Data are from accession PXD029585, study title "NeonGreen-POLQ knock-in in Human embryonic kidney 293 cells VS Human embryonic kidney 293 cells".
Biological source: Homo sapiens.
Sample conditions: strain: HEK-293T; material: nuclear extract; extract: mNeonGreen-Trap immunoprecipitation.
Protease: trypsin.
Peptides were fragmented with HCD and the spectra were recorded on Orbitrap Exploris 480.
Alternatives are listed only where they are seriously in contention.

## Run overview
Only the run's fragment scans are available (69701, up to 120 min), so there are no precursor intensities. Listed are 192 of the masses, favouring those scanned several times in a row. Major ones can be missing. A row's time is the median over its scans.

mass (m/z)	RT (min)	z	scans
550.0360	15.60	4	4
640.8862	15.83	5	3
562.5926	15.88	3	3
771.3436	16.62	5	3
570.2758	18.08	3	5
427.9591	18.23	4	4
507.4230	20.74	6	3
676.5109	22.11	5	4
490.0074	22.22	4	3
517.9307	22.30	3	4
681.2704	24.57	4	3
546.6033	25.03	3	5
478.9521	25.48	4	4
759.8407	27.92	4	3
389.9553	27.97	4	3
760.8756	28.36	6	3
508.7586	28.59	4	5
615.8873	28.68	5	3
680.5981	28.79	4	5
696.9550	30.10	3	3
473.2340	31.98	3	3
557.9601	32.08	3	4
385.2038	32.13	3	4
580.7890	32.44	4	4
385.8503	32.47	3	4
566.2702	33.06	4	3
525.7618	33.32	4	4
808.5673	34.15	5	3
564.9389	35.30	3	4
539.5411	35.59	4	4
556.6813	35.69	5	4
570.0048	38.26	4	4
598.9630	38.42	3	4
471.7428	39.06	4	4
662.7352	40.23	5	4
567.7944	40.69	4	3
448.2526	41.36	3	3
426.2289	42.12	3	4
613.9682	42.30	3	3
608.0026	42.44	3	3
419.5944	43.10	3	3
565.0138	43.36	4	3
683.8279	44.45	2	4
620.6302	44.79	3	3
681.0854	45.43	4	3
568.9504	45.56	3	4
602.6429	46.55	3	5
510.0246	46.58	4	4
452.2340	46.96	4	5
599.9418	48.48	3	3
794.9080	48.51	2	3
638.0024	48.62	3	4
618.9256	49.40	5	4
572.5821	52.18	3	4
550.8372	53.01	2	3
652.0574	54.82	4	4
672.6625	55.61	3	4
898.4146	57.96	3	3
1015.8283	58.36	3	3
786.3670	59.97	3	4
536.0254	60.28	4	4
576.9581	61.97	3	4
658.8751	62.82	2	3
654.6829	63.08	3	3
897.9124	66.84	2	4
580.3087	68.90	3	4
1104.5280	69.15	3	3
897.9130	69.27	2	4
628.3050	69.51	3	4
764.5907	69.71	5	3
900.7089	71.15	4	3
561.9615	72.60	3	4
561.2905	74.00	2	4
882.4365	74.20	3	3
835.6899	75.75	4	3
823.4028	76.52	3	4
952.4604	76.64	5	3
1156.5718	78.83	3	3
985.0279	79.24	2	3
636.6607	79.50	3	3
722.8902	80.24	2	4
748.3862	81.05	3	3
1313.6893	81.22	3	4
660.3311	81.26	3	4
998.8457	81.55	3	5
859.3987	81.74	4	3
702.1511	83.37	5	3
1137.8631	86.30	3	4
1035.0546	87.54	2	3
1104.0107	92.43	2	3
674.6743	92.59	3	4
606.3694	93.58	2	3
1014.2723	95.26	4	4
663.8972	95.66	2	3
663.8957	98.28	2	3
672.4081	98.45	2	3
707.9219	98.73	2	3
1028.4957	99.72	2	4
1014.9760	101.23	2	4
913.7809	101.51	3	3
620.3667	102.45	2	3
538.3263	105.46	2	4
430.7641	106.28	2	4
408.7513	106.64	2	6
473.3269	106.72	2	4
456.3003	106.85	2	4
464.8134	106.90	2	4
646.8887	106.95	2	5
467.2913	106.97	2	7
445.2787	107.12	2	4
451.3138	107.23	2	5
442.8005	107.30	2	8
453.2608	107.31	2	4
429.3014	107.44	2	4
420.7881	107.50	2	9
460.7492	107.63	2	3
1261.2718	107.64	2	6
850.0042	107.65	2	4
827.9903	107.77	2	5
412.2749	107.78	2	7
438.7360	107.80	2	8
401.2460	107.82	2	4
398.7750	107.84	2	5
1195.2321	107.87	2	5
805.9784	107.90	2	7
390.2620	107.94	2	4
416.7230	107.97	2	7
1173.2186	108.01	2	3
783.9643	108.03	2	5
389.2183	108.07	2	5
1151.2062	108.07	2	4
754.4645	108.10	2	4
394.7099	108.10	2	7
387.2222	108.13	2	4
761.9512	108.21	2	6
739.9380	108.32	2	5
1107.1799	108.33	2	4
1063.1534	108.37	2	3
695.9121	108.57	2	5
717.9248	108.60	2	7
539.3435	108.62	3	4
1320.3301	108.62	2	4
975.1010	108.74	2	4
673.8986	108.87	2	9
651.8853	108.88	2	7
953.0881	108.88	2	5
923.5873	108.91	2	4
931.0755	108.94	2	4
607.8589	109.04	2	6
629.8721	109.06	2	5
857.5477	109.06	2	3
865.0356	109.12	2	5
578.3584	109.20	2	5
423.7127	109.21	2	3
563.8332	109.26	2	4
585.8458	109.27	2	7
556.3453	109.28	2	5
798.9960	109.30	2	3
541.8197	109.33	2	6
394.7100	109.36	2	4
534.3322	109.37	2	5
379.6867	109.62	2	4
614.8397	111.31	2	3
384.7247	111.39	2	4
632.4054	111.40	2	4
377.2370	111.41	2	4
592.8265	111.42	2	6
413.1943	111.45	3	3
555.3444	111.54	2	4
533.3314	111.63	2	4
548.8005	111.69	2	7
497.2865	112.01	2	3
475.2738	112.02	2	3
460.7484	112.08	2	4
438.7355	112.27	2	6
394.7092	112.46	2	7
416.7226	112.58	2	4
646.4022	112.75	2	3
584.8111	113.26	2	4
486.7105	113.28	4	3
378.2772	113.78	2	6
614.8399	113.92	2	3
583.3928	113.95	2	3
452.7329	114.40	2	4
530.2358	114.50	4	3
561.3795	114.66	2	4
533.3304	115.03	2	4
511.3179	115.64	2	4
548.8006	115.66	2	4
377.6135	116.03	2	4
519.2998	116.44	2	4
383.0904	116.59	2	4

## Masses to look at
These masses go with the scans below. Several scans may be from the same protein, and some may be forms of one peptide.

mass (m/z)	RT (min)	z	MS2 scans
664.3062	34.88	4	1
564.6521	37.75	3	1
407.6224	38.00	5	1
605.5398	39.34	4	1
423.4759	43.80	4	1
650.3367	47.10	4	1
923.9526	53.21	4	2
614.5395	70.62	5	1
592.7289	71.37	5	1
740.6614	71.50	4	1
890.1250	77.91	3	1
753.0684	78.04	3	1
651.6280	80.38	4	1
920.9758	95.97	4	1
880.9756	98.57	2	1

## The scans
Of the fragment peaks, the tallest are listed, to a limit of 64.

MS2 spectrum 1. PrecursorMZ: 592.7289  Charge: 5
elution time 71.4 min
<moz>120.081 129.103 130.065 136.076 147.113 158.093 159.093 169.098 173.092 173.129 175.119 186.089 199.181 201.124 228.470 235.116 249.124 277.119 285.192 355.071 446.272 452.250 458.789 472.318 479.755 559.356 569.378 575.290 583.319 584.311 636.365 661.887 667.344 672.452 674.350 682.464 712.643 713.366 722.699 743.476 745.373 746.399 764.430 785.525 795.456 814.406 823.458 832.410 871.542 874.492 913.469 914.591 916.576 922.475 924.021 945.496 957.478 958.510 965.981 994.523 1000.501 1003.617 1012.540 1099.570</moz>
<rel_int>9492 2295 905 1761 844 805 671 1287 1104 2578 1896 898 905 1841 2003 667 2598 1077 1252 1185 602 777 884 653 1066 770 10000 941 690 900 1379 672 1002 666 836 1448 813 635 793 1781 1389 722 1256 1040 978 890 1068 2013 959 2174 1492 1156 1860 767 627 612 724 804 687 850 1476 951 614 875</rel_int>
Interpretation: LSAFRPWSPAVSASEKELSPHLPALIR - good, 90%
From: Ski oncogene (SKI, P12755)
Peaks accounted for:
175.12: y1 +R
472.32: y4 +ALI
569.38: y5 +P
285.19: y5(2+)
682.46: y6 +L
916.58: y8 +PH
458.79: y8(2+)
1003.62: y9 +S
795.46: y14(2+)
874.49: y16(2+) +SA
924.02: y17(2+) +V
201.12: b2 +LS
945.50: b8
922.48: b17(2+)
158.09: y1-NH3
913.47: b17-H2O(2+)
173.13: a2
169.10: internal PA
120.08: imm. F
159.09: imm. W

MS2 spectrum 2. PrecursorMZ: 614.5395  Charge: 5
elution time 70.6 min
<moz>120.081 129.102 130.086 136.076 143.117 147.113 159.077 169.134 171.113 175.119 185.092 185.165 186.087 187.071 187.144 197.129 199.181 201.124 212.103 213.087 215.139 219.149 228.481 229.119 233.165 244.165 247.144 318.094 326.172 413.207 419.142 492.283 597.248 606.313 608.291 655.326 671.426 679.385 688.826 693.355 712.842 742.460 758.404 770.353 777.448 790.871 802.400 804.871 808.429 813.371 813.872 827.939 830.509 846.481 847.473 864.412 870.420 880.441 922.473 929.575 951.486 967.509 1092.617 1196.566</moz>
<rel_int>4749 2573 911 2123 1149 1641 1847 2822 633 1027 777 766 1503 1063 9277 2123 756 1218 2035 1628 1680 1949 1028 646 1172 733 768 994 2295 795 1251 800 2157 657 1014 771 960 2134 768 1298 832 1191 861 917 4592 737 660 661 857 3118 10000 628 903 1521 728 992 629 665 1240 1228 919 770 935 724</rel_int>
Interpretation: VFGPTIVAHAVPNPDPVTMLQDIKRQPK - tentative, 60%
From: Rac GTPase-activating protein 1 (RACGAP1, Q9H0H5), if the peptide is right
Peaks accounted for:
147.11: y1 +K
244.17: y2 +P
679.39: y11(2+)
777.45: y13(2+) +PV
247.14: b2 +VF
1092.62: b11
758.40: b15(2+)
129.10: y1-H2O
130.09: y1-NH3
847.47: b17-H2O(2+)
219.15: a2
120.08: imm. F

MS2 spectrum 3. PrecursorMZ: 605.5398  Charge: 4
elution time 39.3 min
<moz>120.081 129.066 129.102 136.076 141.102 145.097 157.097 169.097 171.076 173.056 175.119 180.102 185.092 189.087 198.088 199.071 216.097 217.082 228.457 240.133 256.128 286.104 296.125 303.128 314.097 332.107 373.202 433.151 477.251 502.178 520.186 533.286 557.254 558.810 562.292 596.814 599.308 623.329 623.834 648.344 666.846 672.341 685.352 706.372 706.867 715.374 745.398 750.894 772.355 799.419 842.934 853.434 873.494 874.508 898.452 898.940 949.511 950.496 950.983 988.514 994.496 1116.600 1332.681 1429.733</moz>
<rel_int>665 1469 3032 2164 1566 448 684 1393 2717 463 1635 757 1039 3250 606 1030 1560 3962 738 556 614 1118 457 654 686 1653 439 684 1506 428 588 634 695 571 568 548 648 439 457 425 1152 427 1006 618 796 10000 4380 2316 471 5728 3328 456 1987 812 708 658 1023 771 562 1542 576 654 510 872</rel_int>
Interpretation: TDDTSSQSPAPSEKDKPSSWLR - firm, 99%
From: Ski oncogene (SKI, P12755)
Peaks accounted for:
175.12: y1 +R
648.34: y5
745.40: y6 +P
373.20: y6(2+)
873.49: y7 +K
988.51: y8 +D
1116.60: y9 +K
558.81: y9(2+)
623.33: y10(2+) +E
1332.68: y11 +S
666.85: y11(2+)
1429.73: y12 +P
715.37: y12(2+)
477.25: y12(3+)
750.89: y13(2+) +A
799.42: y14(2+) +P
533.29: y14(3+)
842.93: y15(2+) +S
562.29: y15(3+)
217.08: b2 +TD
332.11: b3 +D
433.15: b4 +T
520.19: b5 +S
706.37: y12-H2O(2+)
706.87: y12-NH3(2+)
898.45: y16-NH3(2+)
199.07: b2-H2O
314.10: b3-H2O
502.18: b5-H2O
189.09: a2
141.10: internal PA-CO
157.10: internal SP-CO
169.10: internal PA
185.09: internal SP
198.09: internal SQ-H2O
216.10: internal SQ
256.13: internal SPA
303.13: internal SSQ
557.25: internal PSEKD
685.35: internal PSEKDK
623.83: y10(2+) M+1

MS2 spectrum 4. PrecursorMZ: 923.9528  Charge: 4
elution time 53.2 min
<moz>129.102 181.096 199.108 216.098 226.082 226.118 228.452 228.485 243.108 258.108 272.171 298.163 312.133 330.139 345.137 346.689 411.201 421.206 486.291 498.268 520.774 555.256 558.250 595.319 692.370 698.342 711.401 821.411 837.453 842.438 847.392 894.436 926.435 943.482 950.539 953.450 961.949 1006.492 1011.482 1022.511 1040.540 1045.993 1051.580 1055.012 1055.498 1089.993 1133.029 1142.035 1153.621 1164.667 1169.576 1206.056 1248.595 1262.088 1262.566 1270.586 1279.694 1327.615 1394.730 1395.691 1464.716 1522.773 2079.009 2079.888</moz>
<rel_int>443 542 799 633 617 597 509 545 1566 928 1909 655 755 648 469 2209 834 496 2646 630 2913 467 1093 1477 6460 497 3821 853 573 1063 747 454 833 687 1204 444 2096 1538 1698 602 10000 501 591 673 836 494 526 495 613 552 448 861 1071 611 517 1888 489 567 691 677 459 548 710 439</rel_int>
Interpretation: NQSVEPKKEEPEPETEAVSSSQEIPTMPQPIEK - firm, 99%
From: Zinc finger MYND domain-containing protein 11 (ZMYND11, Q15326)
Peaks accounted for:
486.29: y4
711.40: y6 +PQ
842.44: y7 +M
943.48: y8 +T
1153.62: y10 +IP
243.11: b2 +NQ
330.14: b3 +S
558.25: b5 +VE
1040.54: b9
520.77: b9(2+)
1169.58: b10 +E
1395.69: b12 +PE
698.34: b12(2+)
926.44: b16(2+)
961.95: b17(2+) +A
1011.48: b18(2+) +V
1055.01: b19(2+) +S
1142.04: b21(2+) +SS
1206.06: b22(2+) +Q
1270.59: b23(2+) +E
847.39: b23(3+)
129.10: y1-H2O
226.08: b2-NH3
312.13: b3-H2O
411.20: b4-H2O
1022.51: b9-H2O
953.45: b17-NH3(2+)
1045.99: b19-H2O(2+)
1089.99: b20-NH3(2+)
1133.03: b21-H2O(2+)
1262.09: b23-NH3(2+)
181.10: internal PT-H2O
199.11: internal PT
216.10: internal QS
226.12: internal PQ
258.11: internal QE
345.14: internal SQE
555.26: internal PTMPQ

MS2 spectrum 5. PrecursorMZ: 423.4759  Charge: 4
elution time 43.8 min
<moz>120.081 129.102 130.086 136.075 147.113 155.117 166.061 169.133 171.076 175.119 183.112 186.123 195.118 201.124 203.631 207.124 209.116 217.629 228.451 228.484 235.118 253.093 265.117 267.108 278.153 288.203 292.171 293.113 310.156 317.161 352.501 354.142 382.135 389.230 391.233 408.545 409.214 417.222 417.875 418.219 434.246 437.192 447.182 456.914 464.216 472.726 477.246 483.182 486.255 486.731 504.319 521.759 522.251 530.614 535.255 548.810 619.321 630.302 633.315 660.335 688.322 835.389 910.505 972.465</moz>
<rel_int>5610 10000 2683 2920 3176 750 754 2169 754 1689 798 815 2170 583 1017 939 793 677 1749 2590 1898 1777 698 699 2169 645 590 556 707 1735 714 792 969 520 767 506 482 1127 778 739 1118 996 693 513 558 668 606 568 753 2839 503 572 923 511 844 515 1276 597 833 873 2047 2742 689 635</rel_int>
Interpretation: TDHELGKYKDLLMK - firm, 99%
From: Rac GTPase-activating protein 1 (RACGAP1, Q9H0H5)
Peaks accounted for:
147.11: y1 +K
278.15: y2 +M
391.23: y3 +L
504.32: y4 +L
910.51: y7 +YKD
530.61: y13(3+)
354.14: b3 +TDH
483.18: b4 +E
472.73: b8(2+)
129.10: y1-H2O
130.09: y1-NH3
464.22: b8-NH3(2+)
136.08: imm. Y

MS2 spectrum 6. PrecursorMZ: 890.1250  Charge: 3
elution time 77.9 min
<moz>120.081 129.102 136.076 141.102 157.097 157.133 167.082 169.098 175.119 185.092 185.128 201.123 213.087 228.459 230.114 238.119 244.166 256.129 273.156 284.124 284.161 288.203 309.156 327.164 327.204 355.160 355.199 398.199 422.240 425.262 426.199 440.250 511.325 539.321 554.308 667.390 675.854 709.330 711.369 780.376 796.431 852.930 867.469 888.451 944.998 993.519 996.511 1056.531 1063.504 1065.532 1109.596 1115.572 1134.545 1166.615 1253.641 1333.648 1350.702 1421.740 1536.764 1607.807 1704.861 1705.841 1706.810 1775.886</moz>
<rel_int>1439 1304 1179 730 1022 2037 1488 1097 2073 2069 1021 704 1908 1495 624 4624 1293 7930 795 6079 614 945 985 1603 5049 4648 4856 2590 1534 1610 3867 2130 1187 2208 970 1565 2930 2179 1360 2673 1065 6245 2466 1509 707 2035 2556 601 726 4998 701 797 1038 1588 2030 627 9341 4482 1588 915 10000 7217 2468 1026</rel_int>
Interpretation: ALPSAVPDAAAPADAPSGLEAELEHLR - firm, 99%
From: Ski oncogene (SKI, P12755)
Peaks accounted for:
175.12: y1 +R
288.20: y2 +L
425.26: y3 +H
554.31: y4 +E
667.39: y5 +L
796.43: y6 +E
867.47: y7 +A
996.51: y8 +E
1109.60: y9 +L
1166.62: y10 +G
1253.64: y11 +S
1350.70: y12 +P
675.85: y12(2+)
1421.74: y13 +A
711.37: y13(2+)
1536.76: y14 +D
1607.81: y15 +A
1704.86: y16 +P
852.93: y16(2+)
1775.89: y17 +A
888.45: y17(2+)
1065.53: y21(2+)
185.13: b2 +AL
440.25: b5 +PSA
539.32: b6 +V
1056.53: y21-H2O(2+)
422.24: b5-H2O
157.13: a2
511.33: a6
141.10: internal AP-CO
157.10: internal PS-CO
167.08: internal PS-H2O
169.10: internal AP
185.09: internal PS
213.09: internal PD
238.12: internal PSA-H2O
256.13: internal PSA
284.12: internal PDA
355.16: internal PDAA
355.20: internal PSAV
426.20: internal PDAAA

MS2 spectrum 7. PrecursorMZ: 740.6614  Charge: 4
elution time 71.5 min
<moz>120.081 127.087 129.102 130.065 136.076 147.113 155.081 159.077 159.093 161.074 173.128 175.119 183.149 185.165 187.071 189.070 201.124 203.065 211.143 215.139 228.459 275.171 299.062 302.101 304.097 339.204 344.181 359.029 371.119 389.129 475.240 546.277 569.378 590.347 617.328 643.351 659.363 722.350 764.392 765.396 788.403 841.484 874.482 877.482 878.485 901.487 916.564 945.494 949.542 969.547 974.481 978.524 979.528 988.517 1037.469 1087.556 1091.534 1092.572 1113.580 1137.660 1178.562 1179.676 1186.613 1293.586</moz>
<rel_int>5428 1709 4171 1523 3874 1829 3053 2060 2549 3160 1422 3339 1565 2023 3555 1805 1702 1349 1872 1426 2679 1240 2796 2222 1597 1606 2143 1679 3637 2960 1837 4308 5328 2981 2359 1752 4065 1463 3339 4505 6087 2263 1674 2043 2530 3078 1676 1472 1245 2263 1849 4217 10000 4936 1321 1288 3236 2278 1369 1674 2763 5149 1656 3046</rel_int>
Same neutral mass as scan 1, in a different charge state and at about the same time. Recurring here: that scan's b2, b8, y1, y5, y8 and y16(2+).
Interpretation: LSAFRPWSPAVSASEKELSPHLPALIR - good, 90%
From: Ski oncogene (SKI, P12755)
Peaks accounted for:
175.12: y1 +R
569.38: y5
916.56: y8 +PHL
874.48: y16(2+)
201.12: b2 +LS
945.49: b8
1113.58: b10 +PA
173.13: a2
120.08: imm. F
159.09: imm. W
Probably mixed in: GMDSCSLEIANWR/2 at m/z 741.33, with b2 189.07, b3 304.10, y3 475.24, y4 546.28, y5 659.36, y6 788.40, y7 901.49, y8 988.52, y9 1091.53, y10 1178.56, y11 1293.59

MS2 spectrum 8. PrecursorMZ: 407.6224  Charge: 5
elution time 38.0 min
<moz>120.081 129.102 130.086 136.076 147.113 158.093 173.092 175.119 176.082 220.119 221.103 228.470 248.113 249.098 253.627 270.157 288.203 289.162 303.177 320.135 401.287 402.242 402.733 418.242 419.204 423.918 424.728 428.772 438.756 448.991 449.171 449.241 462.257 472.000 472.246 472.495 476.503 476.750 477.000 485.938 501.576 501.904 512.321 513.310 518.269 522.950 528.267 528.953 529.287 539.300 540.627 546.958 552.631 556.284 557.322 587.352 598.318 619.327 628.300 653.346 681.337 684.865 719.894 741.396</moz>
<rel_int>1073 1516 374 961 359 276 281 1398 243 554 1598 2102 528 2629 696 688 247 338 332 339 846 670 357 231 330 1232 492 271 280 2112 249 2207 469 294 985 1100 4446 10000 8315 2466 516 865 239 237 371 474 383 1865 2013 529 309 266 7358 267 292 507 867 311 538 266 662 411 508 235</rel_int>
Interpretation: LQHAEADREQLRADLLR - firm, 99%
From: Ski oncogene (SKI, P12755)
Peaks accounted for:
175.12: y1 +R
288.20: y2 +L
401.29: y3 +L
587.35: y5 +AD
428.77: y7(2+) +LR
557.32: y9(2+) +EQ
423.92: y10(3+) +R
462.26: y11(3+) +D
485.94: y12(3+) +A
528.95: y13(3+) +E
552.63: y14(3+) +A
598.32: y15(3+) +H
158.09: y1-NH3
719.89: y12-NH3(2+)
529.29: y13(3+) M+1

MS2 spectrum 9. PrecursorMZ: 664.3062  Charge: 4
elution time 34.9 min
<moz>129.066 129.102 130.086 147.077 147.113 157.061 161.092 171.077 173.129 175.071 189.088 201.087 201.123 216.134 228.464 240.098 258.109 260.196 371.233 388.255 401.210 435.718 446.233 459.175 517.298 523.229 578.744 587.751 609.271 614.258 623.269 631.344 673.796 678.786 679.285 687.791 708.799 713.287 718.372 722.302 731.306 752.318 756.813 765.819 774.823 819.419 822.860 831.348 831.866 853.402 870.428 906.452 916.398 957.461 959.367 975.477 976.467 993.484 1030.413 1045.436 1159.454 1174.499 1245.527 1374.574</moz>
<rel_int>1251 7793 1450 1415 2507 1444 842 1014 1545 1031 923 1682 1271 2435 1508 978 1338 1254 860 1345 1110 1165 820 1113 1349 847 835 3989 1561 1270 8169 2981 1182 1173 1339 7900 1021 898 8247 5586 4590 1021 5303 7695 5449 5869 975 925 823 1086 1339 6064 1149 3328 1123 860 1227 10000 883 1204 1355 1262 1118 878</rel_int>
Interpretation: SKNEDRGEEEAESSISSTSNEQLK - firm, 99%
From: Zinc finger MYND domain-containing protein 11 (ZMYND11, Q15326)
Peaks accounted for:
147.11: y1 +K
260.20: y2 +L
388.26: y3 +Q
517.30: y4 +E
631.34: y5 +N
718.37: y6 +S
819.42: y7 +T
906.45: y8 +S
993.48: y9 +S
216.13: b2 +SK
523.23: b9(2+)
1174.50: b10 +E
587.75: b10(2+)
1245.53: b11 +A
623.27: b11(2+)
1374.57: b12 +E
687.79: b12(2+)
731.31: b13(2+) +S
774.82: b14(2+) +S
129.10: y1-H2O
130.09: y1-NH3
371.23: y3-NH3
401.21: y7-H2O(2+)
975.48: y9-H2O
578.74: b10-H2O(2+)
678.79: b12-H2O(2+)
722.30: b13-H2O(2+)
765.82: b14-H2O(2+)
147.08: internal SS-CO
157.06: internal SS-H2O
161.09: internal ST-CO
171.08: internal ST-H2O
173.13: internal SI-CO
175.07: internal SS
189.09: internal ST
201.09: internal EA
201.12: internal SI
240.10: internal EQ-H2O
258.11: internal EQ
459.18: internal EEEA
679.29: b12-H2O(2+) M+1

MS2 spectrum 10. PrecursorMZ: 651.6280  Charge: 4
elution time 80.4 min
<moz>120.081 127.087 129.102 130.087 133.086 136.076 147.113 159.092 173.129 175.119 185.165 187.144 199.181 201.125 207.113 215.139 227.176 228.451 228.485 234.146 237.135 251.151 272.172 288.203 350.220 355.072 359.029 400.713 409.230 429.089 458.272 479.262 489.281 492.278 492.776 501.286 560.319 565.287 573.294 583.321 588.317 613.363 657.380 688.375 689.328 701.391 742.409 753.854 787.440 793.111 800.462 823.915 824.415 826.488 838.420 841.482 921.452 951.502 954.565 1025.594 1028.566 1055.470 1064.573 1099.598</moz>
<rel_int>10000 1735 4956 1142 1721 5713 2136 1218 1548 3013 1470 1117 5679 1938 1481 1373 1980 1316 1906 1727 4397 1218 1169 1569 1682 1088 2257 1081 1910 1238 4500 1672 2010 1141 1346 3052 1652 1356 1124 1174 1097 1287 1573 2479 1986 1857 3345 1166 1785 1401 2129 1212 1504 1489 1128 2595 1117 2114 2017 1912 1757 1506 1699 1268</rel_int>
Interpretation: ILENLRGGPNIITLADIVKDPVSR - good, 90%
From: Casein kinase II subunit alpha (CSNK2A1, P68400) (or a close relative)
Peaks accounted for:
175.12: y1 +R
458.27: y4 +PVS
573.29: y5 +D
701.39: y6 +K
800.46: y7 +V
1028.57: y9 +DI
1099.60: y10 +A
657.38: y12(2+) +TL
793.11: y22(3+)
227.18: b2 +IL
1064.57: b10
199.18: a2
Probably mixed in: QHRGPQLLALVEEVLPR/3 at m/z 652.38, with y2 272.17, y5 613.36, y6 742.41, y7 841.48, y8 954.57, y9 1025.59

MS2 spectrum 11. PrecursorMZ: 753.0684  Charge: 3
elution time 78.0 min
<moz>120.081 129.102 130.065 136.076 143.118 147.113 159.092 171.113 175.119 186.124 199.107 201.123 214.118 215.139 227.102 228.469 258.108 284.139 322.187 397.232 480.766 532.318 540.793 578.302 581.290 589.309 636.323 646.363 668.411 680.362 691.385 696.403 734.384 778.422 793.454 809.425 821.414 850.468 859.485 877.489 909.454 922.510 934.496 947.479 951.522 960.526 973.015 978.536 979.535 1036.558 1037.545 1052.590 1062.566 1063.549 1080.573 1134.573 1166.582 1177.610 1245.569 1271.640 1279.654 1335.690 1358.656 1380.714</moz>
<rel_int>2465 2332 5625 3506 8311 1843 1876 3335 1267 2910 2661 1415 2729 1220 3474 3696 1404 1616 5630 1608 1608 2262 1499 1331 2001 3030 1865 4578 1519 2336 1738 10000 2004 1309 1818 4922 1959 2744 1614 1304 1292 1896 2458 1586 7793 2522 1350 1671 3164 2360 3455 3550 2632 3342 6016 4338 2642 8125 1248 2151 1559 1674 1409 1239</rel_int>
Interpretation: IRLSPEPWTPETGLVTDAFK - good, 85%
From: Fatty acid CoA ligase Acsl3 (ACSL3, O95573)
Peaks accounted for:
147.11: y1 +K
581.29: y5
680.36: y6 +V
850.47: y8 +GL
951.52: y9 +T
1177.61: y11 +PE
589.31: y11(2+)
696.40: b6
793.45: b7 +P
397.23: b7(2+)
979.54: b8 +W
1080.57: b9 +T
540.79: b9(2+)
129.10: y1-H2O
934.50: y9-NH3
1062.57: b9-H2O
1063.55: b9-NH3
668.41: a6
1052.59: a9
120.08: imm. F
159.09: imm. W
Probably mixed in: NVVHQLSVTLEDLYNGATRK/3 at m/z 753.07, with b2 214.12, y5 532.32, b5 578.30, y6 646.36, b6 691.39, b7 778.42, y7 809.43, b8 877.49, y8 922.51, b9 978.54, y10 1166.58, b12 1335.69, y12 1380.71

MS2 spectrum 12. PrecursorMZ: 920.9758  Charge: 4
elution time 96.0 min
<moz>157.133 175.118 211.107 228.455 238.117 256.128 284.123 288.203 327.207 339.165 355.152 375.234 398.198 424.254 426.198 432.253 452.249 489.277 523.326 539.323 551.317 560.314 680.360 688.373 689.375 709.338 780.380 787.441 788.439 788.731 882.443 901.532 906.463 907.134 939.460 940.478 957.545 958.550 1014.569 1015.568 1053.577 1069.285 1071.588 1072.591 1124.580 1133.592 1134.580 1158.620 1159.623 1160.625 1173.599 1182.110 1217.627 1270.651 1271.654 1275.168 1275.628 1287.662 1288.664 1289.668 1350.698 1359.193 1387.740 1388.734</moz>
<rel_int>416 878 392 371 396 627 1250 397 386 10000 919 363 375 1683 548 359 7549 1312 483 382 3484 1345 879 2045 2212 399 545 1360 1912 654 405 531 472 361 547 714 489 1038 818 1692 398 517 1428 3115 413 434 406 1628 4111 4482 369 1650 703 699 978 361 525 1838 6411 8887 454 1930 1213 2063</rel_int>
Compared with scan 6, this peptide measures about 1012.52 Da heavier. Recurring here: that scan's b6. Moved by the same mass, divided by the ion's charge: scan 6's y12(2+) to 1182.11 (y22(2+) here), y13(2+) to 1217.63 (y23(2+) here), y16(2+) to 1359.19 (y26(2+) here).
Interpretation: ALPSAVPDAAAPADAPSGLEAELEHLRQALEGGLDTK - tentative, 60%
From: Ski oncogene (SKI, P12755), if the peptide is right
Peaks accounted for:
452.25: y9(2+)
1133.59: y21(2+)
1182.11: y22(2+) +P
1217.63: y23(2+) +A
1275.17: y24(2+) +D
1359.19: y26(2+) +PA
906.46: y26(3+)
539.32: b6
1124.58: y21-H2O(2+)
1173.60: y22-NH3(2+)
1350.70: y26-NH3(2+)
157.13: a2

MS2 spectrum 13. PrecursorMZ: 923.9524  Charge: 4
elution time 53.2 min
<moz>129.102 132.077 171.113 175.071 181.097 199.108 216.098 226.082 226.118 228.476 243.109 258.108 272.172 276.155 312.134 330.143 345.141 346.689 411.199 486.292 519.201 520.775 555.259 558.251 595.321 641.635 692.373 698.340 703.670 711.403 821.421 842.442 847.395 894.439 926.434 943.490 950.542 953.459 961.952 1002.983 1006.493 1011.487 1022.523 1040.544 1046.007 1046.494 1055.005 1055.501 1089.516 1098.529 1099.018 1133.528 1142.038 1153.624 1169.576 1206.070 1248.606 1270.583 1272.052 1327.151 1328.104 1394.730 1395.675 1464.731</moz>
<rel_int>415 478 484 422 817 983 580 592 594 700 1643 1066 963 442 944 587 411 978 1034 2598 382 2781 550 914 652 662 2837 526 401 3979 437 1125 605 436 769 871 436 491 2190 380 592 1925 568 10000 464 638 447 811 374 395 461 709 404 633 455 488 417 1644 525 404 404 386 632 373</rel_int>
Same precursor as scan 4 and at about the same time. The peaks in common include that scan's b22(2+), b23(2+), b23(3+), y4, y6, y7, y8 and y10.
Interpretation: NQSVEPKKEEPEPETEAVSSSQEIPTMPQPIEK - firm, 99%
From: Zinc finger MYND domain-containing protein 11 (ZMYND11, Q15326)
Peaks accounted for:
276.16: y2 +EK
486.29: y4 +PI
711.40: y6 +PQ
842.44: y7 +M
943.49: y8 +T
1153.62: y10 +IP
243.11: b2 +NQ
330.14: b3 +S
558.25: b5 +VE
1040.54: b9
520.78: b9(2+)
1169.58: b10 +E
1395.68: b12 +PE
698.34: b12(2+)
926.43: b16(2+)
961.95: b17(2+) +A
641.64: b17(3+)
1011.49: b18(2+) +V
1055.01: b19(2+) +S
703.67: b19(3+)
1098.53: b20(2+) +S
1142.04: b21(2+) +S
1206.07: b22(2+) +Q
1270.58: b23(2+) +E
847.40: b23(3+)
129.10: y1-H2O
226.08: b2-NH3
312.13: b3-H2O
411.20: b4-H2O
1022.52: b9-H2O
1002.98: b18-NH3(2+)
1046.01: b19-H2O(2+)
1046.49: b19-NH3(2+)
1089.52: b20-H2O(2+)
1133.53: b21-NH3(2+)
171.11: internal AV
175.07: internal SS
181.10: internal PT-H2O
199.11: internal PT
216.10: internal QS
226.12: internal PQ
258.11: internal QE
345.14: internal SQE
555.26: internal PTMPQ
1055.50: b19(2+) M+1

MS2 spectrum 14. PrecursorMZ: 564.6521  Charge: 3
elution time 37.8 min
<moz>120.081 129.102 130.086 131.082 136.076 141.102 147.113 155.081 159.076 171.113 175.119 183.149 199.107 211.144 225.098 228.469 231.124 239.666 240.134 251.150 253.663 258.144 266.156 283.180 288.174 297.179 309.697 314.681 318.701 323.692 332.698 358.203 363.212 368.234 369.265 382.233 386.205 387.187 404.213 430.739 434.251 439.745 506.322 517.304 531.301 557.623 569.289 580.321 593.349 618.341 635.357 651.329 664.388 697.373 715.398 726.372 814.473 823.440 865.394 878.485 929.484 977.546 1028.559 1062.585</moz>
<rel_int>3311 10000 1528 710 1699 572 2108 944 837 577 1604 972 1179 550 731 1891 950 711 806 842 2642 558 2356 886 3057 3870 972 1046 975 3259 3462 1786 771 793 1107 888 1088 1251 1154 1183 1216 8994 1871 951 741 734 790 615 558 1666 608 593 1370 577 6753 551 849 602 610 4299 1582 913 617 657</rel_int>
Interpretation: RLVHSAVDVPTIQEK - firm, 99%
From: Zinc finger MYND domain-containing protein 11 (ZMYND11, Q15326)
Peaks accounted for:
147.11: y1 +K
404.21: y3 +QE
517.30: y4 +I
618.34: y5 +T
715.40: y6 +P
358.20: y6(2+)
814.47: y7 +V
929.48: y8 +D
1028.56: y9 +V
369.27: b3 +RLV
506.32: b4 +H
253.66: b4(2+)
593.35: b5 +S
297.18: b5(2+)
664.39: b6 +A
332.70: b6(2+)
382.23: b7(2+) +V
878.49: b8 +D
439.75: b8(2+)
977.55: b9 +V
129.10: y1-H2O
130.09: y1-NH3
258.14: y2-H2O
386.21: y3-H2O
387.19: y3-NH3
288.17: b5-H2O(2+)
323.69: b6-H2O(2+)
430.74: b8-H2O(2+)
131.08: internal SA-CO
159.08: internal SA
171.11: internal AV
199.11: internal PT
225.10: internal HS
569.29: internal PTIQE
Probably mixed in: KHPAPPPSNYEILVK/3 at m/z 563.98, with b3 363.21, b4 434.25, b5 531.30, y9 1062.59

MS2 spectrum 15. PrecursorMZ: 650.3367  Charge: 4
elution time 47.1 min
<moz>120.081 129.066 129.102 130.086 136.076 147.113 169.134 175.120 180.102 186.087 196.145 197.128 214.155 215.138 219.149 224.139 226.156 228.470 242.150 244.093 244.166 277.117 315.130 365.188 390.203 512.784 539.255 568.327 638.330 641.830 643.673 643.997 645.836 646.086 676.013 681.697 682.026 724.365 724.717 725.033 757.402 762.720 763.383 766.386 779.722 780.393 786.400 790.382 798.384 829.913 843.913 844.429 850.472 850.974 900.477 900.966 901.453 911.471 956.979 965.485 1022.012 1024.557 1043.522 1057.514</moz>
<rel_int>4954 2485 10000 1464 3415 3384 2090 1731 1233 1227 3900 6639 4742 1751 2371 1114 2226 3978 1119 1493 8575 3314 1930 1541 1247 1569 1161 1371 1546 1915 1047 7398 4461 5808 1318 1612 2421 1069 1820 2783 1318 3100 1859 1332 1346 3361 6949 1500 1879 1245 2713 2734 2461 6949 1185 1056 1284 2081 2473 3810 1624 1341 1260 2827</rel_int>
Interpretation: QIANEIPVSSNRRDEYGLPSQPK - good, 90%
From: 5'-3' exoribonuclease 1 (XRN1, Q8IZH2)
Peaks accounted for:
147.11: y1 +K
244.17: y2 +P
780.39: y13(2+)
681.70: y18(3+)
724.72: y19(3+) +E
762.72: y20(3+) +N
786.40: y21(3+) +A
242.15: b2 +QI
965.49: b17(2+)
644.00: b17(3+)
1022.01: b18(2+) +L
129.10: y1-H2O
130.09: y1-NH3
226.16: y2-H2O
224.14: b2-H2O
539.26: b5-NH3
956.98: b17-NH3(2+)
214.16: a2
645.84: parent-H2O(4+)
646.09: parent-NH3(4+)
315.13: internal ANE
136.08: imm. Y
682.03: y18(3+) M+1

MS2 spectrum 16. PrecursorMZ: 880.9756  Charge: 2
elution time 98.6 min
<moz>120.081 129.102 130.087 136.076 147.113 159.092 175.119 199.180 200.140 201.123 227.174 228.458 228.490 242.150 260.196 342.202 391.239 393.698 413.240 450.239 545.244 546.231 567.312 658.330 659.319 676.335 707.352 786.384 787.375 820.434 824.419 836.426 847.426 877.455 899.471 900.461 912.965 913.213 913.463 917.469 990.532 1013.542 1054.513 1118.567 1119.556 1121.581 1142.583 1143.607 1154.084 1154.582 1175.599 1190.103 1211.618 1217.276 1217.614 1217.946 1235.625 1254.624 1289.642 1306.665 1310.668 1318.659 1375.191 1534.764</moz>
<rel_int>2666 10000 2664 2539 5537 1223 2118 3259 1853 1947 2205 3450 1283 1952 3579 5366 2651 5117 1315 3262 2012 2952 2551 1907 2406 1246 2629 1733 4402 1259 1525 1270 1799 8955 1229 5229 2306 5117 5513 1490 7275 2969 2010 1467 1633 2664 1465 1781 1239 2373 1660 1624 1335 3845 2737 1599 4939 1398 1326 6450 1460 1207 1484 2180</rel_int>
Interpretation: ILDIANMLGLSNTVMR - firm, 99%
From: Golgi SNAP receptor complex member 2 (GOSR2, O14653)
Peaks accounted for:
175.12: y1 +R
707.35: y6
820.43: y7 +L
877.46: y8 +G
990.53: y9 +L
1121.58: y10 +M
1235.63: y11 +N
1306.67: y12 +A
1534.76: y14 +DI
227.17: b2 +IL
342.20: b3 +D
1217.61: y11-H2O
1289.64: y12-NH3
199.18: a2
413.24: internal LDIA

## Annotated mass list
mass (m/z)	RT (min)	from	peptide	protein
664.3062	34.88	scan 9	SKNEDRGEEEAESSISSTSNEQLK	ZMYND11
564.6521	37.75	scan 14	RLVHSAVDVPTIQEK	ZMYND11
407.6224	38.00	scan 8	LQHAEADREQLRADLLR	SKI
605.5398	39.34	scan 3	TDDTSSQSPAPSEKDKPSSWLR	SKI
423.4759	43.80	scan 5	TDHELGKYKDLLMK	RACGAP1
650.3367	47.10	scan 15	QIANEIPVSSNRRDEYGLPSQPK	XRN1
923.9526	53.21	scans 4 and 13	NQSVEPKKEEPEPETEAVSSSQEIPTMPQPIEK	ZMYND11
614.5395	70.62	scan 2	VFGPTIVAHAVPNPDPVTMLQDIKRQPK (uncertain)	RACGAP1, if the peptide is right
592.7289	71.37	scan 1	LSAFRPWSPAVSASEKELSPHLPALIR	SKI
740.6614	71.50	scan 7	LSAFRPWSPAVSASEKELSPHLPALIR	SKI
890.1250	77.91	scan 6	ALPSAVPDAAAPADAPSGLEAELEHLR	SKI
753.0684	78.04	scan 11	IRLSPEPWTPETGLVTDAFK	ACSL3
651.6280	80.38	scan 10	ILENLRGGPNIITLADIVKDPVSR	CSNK2A1 (or a close relative)
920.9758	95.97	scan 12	ALPSAVPDAAAPADAPSGLEAELEHLRQALEGGLDTK (uncertain)	SKI, if the peptide is right
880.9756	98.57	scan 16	ILDIANMLGLSNTVMR	GOSR2

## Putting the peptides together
- Scans 1, 3, 6, 7 and 8: 4 peptides of Ski oncogene (SKI, P12755). These scans cover residues 336-357, 376-402, 520-546 and 674-690 of its 728 residues. Scan 12 may belong here too.
- Scans 4, 9, 13 and 14: 3 peptides of Zinc finger MYND domain-containing protein 11 (ZMYND11, Q15326). These scans cover residues 190-204, 365-388 and 401-433 of its 602 residues.